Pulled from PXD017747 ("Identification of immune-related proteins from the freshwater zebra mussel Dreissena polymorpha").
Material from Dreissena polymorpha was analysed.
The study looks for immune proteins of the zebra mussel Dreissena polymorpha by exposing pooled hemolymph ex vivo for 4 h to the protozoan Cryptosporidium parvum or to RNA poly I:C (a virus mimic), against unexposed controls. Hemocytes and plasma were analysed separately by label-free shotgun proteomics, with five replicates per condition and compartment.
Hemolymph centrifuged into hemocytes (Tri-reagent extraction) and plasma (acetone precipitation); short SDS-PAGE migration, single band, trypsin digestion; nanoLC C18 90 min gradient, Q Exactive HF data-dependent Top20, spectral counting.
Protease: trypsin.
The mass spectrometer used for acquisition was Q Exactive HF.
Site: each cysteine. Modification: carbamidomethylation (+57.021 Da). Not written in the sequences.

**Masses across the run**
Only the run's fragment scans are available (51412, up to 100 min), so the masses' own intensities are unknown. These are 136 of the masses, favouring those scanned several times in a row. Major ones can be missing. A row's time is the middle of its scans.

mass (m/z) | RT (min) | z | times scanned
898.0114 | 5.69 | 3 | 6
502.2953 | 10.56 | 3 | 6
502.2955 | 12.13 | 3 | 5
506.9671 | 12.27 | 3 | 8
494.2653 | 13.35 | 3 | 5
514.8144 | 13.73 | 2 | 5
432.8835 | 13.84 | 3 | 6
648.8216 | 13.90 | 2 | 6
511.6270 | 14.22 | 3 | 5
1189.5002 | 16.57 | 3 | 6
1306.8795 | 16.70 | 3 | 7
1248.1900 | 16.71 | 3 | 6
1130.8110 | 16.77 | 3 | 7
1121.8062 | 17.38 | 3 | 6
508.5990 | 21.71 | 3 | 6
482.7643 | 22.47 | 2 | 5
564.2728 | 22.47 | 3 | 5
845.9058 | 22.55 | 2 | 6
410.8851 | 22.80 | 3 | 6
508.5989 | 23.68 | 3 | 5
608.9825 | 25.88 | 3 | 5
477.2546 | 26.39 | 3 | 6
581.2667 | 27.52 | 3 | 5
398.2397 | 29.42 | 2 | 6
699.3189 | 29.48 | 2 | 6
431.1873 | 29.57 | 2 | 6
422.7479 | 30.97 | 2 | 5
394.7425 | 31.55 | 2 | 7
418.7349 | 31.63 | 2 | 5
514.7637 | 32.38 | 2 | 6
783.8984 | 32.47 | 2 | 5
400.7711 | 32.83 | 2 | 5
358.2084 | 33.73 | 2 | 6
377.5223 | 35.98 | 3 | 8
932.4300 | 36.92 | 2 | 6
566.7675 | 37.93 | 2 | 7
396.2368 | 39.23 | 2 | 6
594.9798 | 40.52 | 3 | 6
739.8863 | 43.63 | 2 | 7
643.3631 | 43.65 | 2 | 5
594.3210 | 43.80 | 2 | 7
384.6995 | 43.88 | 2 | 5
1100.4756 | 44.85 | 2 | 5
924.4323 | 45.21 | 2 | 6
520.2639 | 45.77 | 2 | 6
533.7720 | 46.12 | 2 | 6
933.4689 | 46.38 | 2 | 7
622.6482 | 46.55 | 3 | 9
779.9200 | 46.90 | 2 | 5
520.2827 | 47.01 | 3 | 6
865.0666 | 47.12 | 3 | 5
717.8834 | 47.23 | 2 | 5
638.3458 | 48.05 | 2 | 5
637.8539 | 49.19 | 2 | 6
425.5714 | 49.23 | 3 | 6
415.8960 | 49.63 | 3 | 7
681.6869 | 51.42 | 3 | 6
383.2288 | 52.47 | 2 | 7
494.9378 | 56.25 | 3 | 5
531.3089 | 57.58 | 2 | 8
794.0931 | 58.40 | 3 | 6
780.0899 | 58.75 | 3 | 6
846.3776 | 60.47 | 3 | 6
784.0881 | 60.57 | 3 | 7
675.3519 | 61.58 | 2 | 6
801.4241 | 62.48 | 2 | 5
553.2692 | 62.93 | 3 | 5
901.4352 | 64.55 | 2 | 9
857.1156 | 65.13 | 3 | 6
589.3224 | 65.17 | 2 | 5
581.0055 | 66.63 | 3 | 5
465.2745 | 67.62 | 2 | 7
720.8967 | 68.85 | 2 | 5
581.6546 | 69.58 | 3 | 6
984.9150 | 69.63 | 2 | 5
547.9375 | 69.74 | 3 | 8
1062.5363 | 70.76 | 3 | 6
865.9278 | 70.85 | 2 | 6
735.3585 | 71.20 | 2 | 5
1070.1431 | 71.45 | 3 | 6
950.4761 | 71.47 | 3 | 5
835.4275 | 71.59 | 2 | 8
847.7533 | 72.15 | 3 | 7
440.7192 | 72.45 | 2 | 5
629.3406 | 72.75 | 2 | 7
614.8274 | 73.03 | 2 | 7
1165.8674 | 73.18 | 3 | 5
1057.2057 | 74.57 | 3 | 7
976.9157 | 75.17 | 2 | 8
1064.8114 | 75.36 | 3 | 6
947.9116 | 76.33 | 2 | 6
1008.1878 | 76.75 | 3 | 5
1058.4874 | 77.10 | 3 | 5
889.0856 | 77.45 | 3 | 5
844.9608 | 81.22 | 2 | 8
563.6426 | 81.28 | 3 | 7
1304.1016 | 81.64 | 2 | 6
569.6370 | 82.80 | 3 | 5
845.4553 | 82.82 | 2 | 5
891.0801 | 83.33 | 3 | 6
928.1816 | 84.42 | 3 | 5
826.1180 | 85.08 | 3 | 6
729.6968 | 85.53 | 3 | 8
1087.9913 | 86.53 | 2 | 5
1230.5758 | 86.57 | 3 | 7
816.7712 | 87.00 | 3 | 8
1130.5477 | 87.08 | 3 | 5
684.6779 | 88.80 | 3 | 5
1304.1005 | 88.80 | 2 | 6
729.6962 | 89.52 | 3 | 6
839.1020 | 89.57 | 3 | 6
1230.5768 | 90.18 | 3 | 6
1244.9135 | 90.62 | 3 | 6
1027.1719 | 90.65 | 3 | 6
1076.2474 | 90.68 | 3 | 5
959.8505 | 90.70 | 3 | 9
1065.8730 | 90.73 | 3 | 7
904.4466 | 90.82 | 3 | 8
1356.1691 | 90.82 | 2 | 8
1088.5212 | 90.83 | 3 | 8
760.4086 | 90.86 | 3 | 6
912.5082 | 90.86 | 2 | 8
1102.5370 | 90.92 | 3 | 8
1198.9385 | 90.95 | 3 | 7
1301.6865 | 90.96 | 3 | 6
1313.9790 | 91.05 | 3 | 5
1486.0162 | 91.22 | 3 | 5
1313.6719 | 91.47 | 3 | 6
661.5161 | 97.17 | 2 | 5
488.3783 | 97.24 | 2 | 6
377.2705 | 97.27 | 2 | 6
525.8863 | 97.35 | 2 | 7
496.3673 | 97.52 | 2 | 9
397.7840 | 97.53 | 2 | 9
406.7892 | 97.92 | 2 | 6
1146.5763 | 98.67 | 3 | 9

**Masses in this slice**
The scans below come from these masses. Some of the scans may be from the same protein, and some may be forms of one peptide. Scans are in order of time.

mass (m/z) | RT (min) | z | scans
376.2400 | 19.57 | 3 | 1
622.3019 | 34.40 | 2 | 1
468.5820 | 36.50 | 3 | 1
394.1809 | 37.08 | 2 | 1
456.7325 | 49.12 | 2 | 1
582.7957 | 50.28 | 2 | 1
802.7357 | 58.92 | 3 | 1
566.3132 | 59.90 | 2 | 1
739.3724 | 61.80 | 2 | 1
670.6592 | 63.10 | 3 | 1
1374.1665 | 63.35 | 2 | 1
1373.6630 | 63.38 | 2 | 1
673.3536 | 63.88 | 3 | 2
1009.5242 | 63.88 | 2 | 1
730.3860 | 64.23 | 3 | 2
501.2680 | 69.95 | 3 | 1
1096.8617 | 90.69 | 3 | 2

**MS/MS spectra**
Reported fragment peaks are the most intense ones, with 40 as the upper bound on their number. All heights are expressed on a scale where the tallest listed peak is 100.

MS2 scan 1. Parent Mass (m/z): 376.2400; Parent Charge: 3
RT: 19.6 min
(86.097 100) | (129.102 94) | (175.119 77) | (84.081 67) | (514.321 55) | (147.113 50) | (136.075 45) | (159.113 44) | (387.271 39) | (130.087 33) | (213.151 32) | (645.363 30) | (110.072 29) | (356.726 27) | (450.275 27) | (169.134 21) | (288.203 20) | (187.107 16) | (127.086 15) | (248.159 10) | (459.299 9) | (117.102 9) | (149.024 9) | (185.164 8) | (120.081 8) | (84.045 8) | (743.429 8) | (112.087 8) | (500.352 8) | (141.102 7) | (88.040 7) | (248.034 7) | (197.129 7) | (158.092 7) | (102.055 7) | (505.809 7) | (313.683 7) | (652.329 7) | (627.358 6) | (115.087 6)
Marked peaks: 175.119 y1 +R; 288.203 y2 +I; 387.271 y3 +V; 500.352 y4 +L; 450.275 y7^2+ +RNE; 514.321 y8^2+ +K; 627.358 b5; 158.092 y1-NH3; 505.809 y8-NH3^2+; 84.045 imm(E-H2O); 84.081 imm(K-NH3); 86.097 imm(L/I); 102.055 imm(E); 112.087 imm(R-NH3)
Proposed peptide: VKRNELVIR (confidence 0.99)

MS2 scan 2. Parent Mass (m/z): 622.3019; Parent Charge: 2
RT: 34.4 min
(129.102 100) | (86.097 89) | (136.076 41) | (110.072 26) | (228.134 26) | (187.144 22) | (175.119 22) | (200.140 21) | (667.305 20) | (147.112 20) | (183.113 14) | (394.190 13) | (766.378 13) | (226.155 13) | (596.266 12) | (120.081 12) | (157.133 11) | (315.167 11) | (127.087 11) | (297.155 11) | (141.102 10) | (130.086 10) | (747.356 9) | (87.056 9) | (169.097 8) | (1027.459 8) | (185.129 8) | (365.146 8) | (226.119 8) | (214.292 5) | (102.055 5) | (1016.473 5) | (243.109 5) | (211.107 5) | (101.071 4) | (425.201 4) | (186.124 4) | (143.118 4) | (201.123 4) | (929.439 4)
Marked peaks: 147.112 y1 +K; 425.201 y3 +YD; 596.266 y5 +GN; 667.305 y6 +A; 766.378 y7 +V; 929.439 y8 +Y; 1016.473 y9 +S; 228.134 b2 +IN; 315.167 b3 +S; 129.102 y1-H2O; 130.086 y1-NH3; 211.107 b2-NH3; 297.155 b3-H2O; 200.140 a2; 243.109 internal AGN; 365.146 internal NSY; 86.097 imm(L/I); 87.056 imm(N); 136.076 imm(Y)
Proposed peptide: INSYVAGNYDK (confidence 0.99)

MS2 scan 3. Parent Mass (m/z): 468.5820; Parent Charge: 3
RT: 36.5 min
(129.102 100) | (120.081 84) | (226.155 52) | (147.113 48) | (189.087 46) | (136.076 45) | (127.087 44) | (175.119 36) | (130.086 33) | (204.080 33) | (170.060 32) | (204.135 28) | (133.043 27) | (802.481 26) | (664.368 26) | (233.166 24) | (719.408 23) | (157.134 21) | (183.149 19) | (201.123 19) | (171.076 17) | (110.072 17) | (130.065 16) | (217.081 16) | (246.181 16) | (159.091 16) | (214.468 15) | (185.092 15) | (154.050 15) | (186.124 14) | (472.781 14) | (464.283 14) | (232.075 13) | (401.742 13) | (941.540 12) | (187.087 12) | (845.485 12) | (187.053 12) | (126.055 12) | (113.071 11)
Marked peaks: 147.113 y1 +K; 204.135 y2 +G; 472.781 y9^2+; 232.075 b2 +CA; 129.102 y1-H2O; 130.086 y1-NH3; 186.124 y2-H2O; 133.043 a1; 204.080 a2
Proposed peptide: CADILVRGESVGK (confidence 0.90)

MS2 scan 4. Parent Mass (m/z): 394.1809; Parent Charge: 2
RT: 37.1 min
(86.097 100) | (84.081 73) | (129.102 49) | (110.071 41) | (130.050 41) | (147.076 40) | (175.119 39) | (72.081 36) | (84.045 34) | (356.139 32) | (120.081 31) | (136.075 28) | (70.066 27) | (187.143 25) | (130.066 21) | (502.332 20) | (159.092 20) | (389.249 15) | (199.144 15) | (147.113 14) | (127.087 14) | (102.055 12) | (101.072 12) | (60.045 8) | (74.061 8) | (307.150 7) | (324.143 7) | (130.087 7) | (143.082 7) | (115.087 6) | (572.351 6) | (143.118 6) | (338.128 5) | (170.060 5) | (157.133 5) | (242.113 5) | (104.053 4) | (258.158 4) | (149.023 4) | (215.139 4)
Marked peaks: none
Proposed peptide: no peptide assigned

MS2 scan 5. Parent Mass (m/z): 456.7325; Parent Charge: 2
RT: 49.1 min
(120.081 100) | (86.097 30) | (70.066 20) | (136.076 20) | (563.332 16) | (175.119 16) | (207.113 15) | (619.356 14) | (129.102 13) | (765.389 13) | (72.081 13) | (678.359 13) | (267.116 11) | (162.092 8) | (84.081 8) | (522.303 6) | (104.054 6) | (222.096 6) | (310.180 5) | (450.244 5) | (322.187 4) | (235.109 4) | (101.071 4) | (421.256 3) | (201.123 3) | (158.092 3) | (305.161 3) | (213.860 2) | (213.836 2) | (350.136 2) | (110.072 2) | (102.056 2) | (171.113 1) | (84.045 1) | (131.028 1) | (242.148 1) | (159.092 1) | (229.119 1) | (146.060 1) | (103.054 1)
Marked peaks: 175.119 y1 +R; 322.187 y2 +F; 450.244 y3 +Q; 563.332 y4 +L; 678.359 y5 +D; 765.389 y6 +S; 235.109 b2 +FS; 350.136 b3 +D; 158.092 y1-NH3; 305.161 y2-NH3; 207.113 a2; 201.123 internal DL-CO; 229.119 internal DL; 242.148 internal LQ; 84.045 imm(Q-NH3); 86.097 imm(L/I); 101.071 imm(Q); 120.081 imm(F)
Proposed peptide: FSDLQFR (confidence 0.99)

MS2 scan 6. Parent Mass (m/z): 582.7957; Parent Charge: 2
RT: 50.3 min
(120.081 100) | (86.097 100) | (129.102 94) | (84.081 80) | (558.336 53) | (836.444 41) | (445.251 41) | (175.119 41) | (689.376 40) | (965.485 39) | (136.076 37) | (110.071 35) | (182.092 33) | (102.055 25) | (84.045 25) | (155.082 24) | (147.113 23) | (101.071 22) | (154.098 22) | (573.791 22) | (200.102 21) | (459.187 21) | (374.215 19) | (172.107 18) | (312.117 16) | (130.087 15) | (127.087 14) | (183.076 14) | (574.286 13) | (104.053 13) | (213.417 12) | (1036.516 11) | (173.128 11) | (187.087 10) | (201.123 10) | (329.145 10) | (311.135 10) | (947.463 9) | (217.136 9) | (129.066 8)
Marked peaks: 175.119 y1 +R; 374.215 y3 +AQ; 445.251 y4 +A; 558.336 y5 +L; 689.376 y6 +M; 836.444 y7 +F; 965.485 y8 +E; 1036.516 y9 +A; 200.102 b2 +QA; 329.145 b3 +E; 182.092 b2-H2O; 183.076 b2-NH3; 311.135 b3-H2O; 312.117 b3-NH3; 459.187 b4-NH3; 101.071 a1; 172.107 a2; 573.791 parent-H2O^2+; 574.286 parent-NH3^2+; 84.045 imm(E-H2O); 86.097 imm(L/I); 102.055 imm(E); 104.053 imm(M); 120.081 imm(F)
Proposed peptide: QAEFMLAAQR (confidence 0.99)

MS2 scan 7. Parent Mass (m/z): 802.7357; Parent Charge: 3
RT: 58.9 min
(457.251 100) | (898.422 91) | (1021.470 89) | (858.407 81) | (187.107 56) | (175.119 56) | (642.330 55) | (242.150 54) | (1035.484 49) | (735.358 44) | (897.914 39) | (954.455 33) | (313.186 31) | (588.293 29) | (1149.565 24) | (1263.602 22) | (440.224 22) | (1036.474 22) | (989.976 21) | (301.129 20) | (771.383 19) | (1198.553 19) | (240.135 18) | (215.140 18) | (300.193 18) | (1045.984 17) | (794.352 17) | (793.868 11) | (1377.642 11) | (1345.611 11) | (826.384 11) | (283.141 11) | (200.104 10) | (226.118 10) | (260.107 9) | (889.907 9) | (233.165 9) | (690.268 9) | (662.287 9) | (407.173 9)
Marked peaks: 175.119 y1 +R; 457.251 y4 +PGQ; 642.330 y6 +GQ; 771.383 y7 +E; 858.407 y8 +S; 1021.470 y9 +Y; 1149.565 y10 +K; 1263.602 y11 +N; 1377.642 y12 +N; 897.914 y16^2+; 954.455 y17^2+ +L; 989.976 y18^2+ +A; 187.107 b2 +SV; 300.193 b3 +L; 440.224 y4-NH3; 200.104 internal QA; 226.118 internal QP; 242.150 internal LQ; 283.141 internal GQP; 313.186 internal LQA
Proposed peptide: SVLQALGSCLNNKYSEGQPGQR (confidence 0.99)

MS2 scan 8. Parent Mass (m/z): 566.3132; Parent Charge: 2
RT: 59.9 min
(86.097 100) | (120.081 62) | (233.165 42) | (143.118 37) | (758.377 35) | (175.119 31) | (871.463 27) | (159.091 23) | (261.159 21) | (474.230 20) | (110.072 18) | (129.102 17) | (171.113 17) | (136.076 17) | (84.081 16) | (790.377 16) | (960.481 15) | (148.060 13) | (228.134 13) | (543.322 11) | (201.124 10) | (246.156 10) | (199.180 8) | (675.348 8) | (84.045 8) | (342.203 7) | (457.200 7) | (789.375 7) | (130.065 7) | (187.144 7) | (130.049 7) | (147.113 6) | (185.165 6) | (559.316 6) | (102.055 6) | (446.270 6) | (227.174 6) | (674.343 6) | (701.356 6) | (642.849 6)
Marked peaks: 175.119 y1 +R; 474.230 y4 +PSD; 701.356 y6 +NL; 758.377 y7 +G; 871.463 y8 +I; 261.159 b2 +LF; 457.200 y4-NH3; 233.165 a2; 143.118 internal IG-CO; 171.113 internal IG; 228.134 internal NL; 86.097 imm(L/I); 120.081 imm(F)
Proposed peptide: LFIGNLPSDR (confidence 0.85) or another sequence or form (confidence 0.15)

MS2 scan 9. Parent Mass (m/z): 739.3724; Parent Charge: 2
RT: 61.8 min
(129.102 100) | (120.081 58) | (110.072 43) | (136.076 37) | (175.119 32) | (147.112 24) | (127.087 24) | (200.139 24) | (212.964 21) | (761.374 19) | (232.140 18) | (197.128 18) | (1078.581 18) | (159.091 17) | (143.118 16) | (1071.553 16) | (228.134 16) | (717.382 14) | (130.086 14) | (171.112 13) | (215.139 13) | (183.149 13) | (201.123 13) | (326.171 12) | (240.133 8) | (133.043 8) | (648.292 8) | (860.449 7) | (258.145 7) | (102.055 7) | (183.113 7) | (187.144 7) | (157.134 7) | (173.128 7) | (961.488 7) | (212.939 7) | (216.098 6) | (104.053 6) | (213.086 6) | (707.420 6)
Marked peaks: 175.119 y1 +R; 232.140 y2 +G; 648.292 y6; 761.374 y7 +I; 860.449 y8 +V; 961.488 y9 +T; 104.053 imm(M)
Proposed peptide: MGITNTVISDVDGR (confidence 0.90)

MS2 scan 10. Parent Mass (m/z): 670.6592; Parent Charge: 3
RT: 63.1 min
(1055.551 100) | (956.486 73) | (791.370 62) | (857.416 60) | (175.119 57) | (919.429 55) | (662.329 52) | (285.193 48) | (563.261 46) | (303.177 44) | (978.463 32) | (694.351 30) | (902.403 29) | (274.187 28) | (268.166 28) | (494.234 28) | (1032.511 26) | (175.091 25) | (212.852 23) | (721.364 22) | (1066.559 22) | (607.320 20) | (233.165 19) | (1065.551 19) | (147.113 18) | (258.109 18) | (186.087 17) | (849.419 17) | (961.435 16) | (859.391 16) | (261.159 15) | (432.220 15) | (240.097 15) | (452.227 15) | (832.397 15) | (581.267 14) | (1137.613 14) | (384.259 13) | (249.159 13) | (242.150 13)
Marked peaks: 175.119 y1 +R; 303.177 y2 +Q; 432.220 y3 +E; 563.261 y4 +M; 662.329 y5 +V; 791.370 y6 +E; 919.429 y7 +Q; 1032.511 y8 +L; 494.234 b4; 607.320 b5 +L; 721.364 b6 +N; 849.419 b7 +Q; 978.463 b8 +E; 902.403 y7-NH3; 832.397 b7-NH3; 961.435 b8-NH3; 240.097 internal QE-H2O; 242.150 internal LQ; 258.109 internal QE
Proposed peptide: LNHELNQELQEVMEQR (confidence 0.99)

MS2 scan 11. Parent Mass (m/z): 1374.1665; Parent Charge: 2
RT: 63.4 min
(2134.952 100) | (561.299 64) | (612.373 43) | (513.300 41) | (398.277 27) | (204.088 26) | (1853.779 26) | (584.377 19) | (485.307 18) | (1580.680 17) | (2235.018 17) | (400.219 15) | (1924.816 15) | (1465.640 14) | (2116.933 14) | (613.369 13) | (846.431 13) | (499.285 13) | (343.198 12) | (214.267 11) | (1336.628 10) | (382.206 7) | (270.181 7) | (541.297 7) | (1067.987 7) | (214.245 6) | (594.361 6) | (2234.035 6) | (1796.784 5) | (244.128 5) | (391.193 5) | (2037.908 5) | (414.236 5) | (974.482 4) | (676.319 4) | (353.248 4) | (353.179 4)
Marked peaks: 2134.952 y17; 1067.987 y17^2+; 2234.035 y18 +V; 513.300 b5; 612.373 b6 +V; 2116.933 y17-H2O; 594.361 b6-H2O; 485.307 a5; 584.377 a6
Proposed peptide: TALVQVCTNISKCYLFHVSCMSK selected as M+1 (confidence 0.60) or another sequence or form (confidence 0.40)

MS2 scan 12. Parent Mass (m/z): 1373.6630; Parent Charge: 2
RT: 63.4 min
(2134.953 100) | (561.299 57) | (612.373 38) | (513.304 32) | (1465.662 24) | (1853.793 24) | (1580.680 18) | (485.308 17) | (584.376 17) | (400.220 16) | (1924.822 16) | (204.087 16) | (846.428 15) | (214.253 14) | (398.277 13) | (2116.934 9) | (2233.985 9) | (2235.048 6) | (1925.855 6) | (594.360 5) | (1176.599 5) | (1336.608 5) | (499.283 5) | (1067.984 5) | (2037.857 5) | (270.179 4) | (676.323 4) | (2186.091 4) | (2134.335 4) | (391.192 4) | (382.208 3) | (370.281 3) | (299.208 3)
Marked peaks: 2134.953 y17; 1067.984 y17^2+; 513.304 b5; 612.373 b6 +V; 2116.934 y17-H2O; 594.360 b6-H2O; 485.308 a5; 584.376 a6
Proposed peptide: TALVQVCTNISKCYLFHVSCMSK (confidence 0.60) or another sequence or form (confidence 0.40)

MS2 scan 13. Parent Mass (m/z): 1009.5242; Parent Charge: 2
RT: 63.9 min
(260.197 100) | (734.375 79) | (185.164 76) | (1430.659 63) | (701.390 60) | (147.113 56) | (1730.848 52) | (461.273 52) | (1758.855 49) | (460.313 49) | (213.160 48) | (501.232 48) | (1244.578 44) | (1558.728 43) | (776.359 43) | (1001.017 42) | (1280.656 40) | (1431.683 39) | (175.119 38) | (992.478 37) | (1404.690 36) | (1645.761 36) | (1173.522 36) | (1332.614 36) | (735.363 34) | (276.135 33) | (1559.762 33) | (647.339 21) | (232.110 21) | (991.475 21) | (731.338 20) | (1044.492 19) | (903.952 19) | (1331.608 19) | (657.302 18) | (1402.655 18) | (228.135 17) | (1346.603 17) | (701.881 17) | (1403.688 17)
Marked peaks: 147.113 y1 +K; 260.197 y2 +L; 460.313 y4 +SL; 701.390 y13^2+; 213.160 b2 +LV; 1044.492 b10; 1173.522 b11 +E; 1244.578 b12 +A; 1331.608 b13 +S; 1430.659 b14 +V; 1558.728 b15 +Q; 1645.761 b16 +S; 1758.855 b17 +L; 657.302 b13-H2O^2+; 185.164 a2; 1730.848 a17; 1001.017 parent-NH3^2+; 228.135 internal VQ
Proposed peptide: LVSSDDVGRDEASVQSLLK (confidence 0.99)

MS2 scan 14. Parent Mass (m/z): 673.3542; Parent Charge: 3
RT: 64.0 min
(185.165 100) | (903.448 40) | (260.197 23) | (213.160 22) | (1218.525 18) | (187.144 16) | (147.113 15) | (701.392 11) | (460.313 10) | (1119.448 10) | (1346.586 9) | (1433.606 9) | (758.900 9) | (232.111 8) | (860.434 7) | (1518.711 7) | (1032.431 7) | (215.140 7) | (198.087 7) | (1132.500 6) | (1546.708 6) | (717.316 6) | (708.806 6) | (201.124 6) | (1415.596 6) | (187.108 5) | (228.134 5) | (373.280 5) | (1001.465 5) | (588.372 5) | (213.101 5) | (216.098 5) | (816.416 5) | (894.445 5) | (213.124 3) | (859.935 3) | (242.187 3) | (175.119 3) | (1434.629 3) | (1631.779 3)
Same neutral mass as scan 13, in a different charge state and at about the same time. Shared peaks include that scan's b2, y1, y2, y4 and y13^2+.
Marked peaks: 147.113 y1 +K; 260.197 y2 +L; 373.280 y3 +L; 187.144 y3^2+; 460.313 y4 +S; 588.372 y5 +Q; 701.392 y13^2+; 758.900 y14^2+ +D; 816.416 y15^2+ +D; 859.935 y16^2+ +S; 903.448 y17^2+ +S; 213.160 b2 +LV; 242.187 y2-H2O; 894.445 y17-H2O^2+; 185.165 a2; 187.108 internal VS; 198.087 internal QS-H2O; 201.124 internal SL; 216.098 internal QS; 228.134 internal VQ
Proposed peptide: LVSSDDVGRDEASVQSLLK (confidence 0.99)

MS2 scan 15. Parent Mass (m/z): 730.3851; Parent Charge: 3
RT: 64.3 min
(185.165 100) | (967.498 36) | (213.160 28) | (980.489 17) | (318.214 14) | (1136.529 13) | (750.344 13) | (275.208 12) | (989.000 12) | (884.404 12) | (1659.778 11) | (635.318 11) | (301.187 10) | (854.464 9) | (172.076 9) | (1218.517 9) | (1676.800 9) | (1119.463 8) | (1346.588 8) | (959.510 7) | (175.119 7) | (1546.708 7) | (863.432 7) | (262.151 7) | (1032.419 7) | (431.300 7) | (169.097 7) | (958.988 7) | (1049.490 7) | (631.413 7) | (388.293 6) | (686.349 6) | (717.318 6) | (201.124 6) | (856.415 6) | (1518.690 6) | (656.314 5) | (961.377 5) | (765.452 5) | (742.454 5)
Marked peaks: 318.214 y2 +K(+43.01)K; 431.300 y3 +L; 631.413 y5 +SL; 989.000 y18^2+; 213.160 b2 +LV; 301.187 y2-NH3; 742.454 y6-NH3; 980.489 y18-NH3^2+; 185.165 a2; 201.124 internal SL
Proposed peptide: LVSSDDVGRDEASVQSLLK(+43.01)K (confidence 0.35) or another sequence or form (confidence 0.65)

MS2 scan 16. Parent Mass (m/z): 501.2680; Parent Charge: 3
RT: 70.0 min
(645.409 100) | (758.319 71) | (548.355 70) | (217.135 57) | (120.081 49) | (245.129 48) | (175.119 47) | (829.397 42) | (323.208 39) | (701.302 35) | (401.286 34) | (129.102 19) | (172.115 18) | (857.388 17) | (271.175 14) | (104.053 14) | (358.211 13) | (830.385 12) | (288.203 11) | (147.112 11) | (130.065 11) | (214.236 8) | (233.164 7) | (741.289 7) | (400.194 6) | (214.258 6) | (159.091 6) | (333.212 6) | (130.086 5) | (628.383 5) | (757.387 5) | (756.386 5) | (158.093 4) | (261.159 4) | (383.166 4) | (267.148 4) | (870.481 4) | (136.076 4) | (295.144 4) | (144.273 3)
Marked peaks: 175.119 y1 +R; 288.203 y2 +L; 401.286 y3 +I; 548.355 y4 +F; 645.409 y5 +P; 323.208 y5^2+; 400.194 b3 +NER; 701.302 b5 +WD; 758.319 b6 +G; 857.388 b7 +V; 158.093 y1-NH3; 271.175 y2-NH3; 628.383 y5-NH3; 383.166 b3-NH3; 741.289 b6-NH3; 829.397 a7; 217.135 internal PF-CO; 233.164 internal FI-CO; 245.129 internal PF; 261.159 internal FI; 358.211 internal PFI; 120.081 imm(F); 159.091 imm(W)
Proposed peptide: NERWDGVPFILR (confidence 0.99)

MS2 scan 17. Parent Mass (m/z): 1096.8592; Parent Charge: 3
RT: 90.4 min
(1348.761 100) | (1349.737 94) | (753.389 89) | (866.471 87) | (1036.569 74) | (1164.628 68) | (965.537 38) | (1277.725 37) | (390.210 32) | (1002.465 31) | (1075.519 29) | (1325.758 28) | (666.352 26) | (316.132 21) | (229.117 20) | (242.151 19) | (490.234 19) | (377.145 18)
Marked peaks: none
Proposed peptide: unassigned

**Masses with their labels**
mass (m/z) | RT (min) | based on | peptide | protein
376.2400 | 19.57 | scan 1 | VKRNELVIR | Glucose-6-phosphate 1-dehydrogenase (A0A9D4NGH1)
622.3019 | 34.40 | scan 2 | INSYVAGNYDK | Glucose-6-phosphate 1-dehydrogenase (A0A9D4NGH1)
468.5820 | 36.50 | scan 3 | CADILVRGESVGK | Phenylalanyl tRNA synthetase beta chain core domain-containing protein (A0A9D4H7U7)
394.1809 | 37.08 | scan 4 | unknown | -
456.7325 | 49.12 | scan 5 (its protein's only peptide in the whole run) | FSDLQFR | Uncharacterized protein (A0A9D4CJF2) (rests on one peptide)
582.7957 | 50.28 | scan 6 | QAEFMLAAQR | RalBP1-associated Eps domain-containing protein 1 (A0A9D4CF77)
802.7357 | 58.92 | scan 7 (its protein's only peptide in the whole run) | SVLQALGSCLNNKYSEGQPGQR | Serine hydroxymethyltransferase (A0A9D4RE75) (rests on one peptide)
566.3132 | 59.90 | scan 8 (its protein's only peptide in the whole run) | LFIGNLPSDR | RRM domain-containing protein (A0A9D4E723) (rests on one peptide)
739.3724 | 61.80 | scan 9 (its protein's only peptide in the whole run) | MGITNTVISDVDGR | SAM-dependent MTase RsmB/NOP-type domain-containing protein (A0A9D4EU86) (rests on one peptide)
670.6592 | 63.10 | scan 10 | LNHELNQELQEVMEQR | RalBP1-associated Eps domain-containing protein 1 (A0A9D4CF77)
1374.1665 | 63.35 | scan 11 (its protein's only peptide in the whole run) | TALVQVCTNISKCYLFHVSCMSK selected as M+1 (uncertain) | 3'-5' exonuclease (A0A9D4HX23), if the peptide is right (rests on one peptide)
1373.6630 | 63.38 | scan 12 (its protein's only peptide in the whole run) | TALVQVCTNISKCYLFHVSCMSK (uncertain) | 3'-5' exonuclease (A0A9D4HX23), if the peptide is right (rests on one peptide)
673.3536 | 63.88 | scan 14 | LVSSDDVGRDEASVQSLLK | Uncharacterized protein (A0A9D4LGQ5)
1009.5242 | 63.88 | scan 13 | LVSSDDVGRDEASVQSLLK | Uncharacterized protein (A0A9D4LGQ5)
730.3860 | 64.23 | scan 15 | LVSSDDVGRDEASVQSLLK(+43.01)K (only a guess) | Uncharacterized protein (A0A9D4LGQ5), if the peptide is right
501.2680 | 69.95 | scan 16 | NERWDGVPFILR | Glucose-6-phosphate 1-dehydrogenase (A0A9D4NGH1)
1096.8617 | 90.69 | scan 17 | unknown | -

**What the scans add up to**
- Scans 1, 2 and 16: 3 peptides of Glucose-6-phosphate 1-dehydrogenase (DPMN_018013, A0A9D4NGH1). These scans cover residues 115-125, 355-366 and 395-403 of its 525 residues.
- Scans 6 and 10: 2 peptides of RalBP1-associated Eps domain-containing protein 1 (DPMN_049939, A0A9D4CF77). These scans cover residues 678-687 and 713-728 of its 743 residues.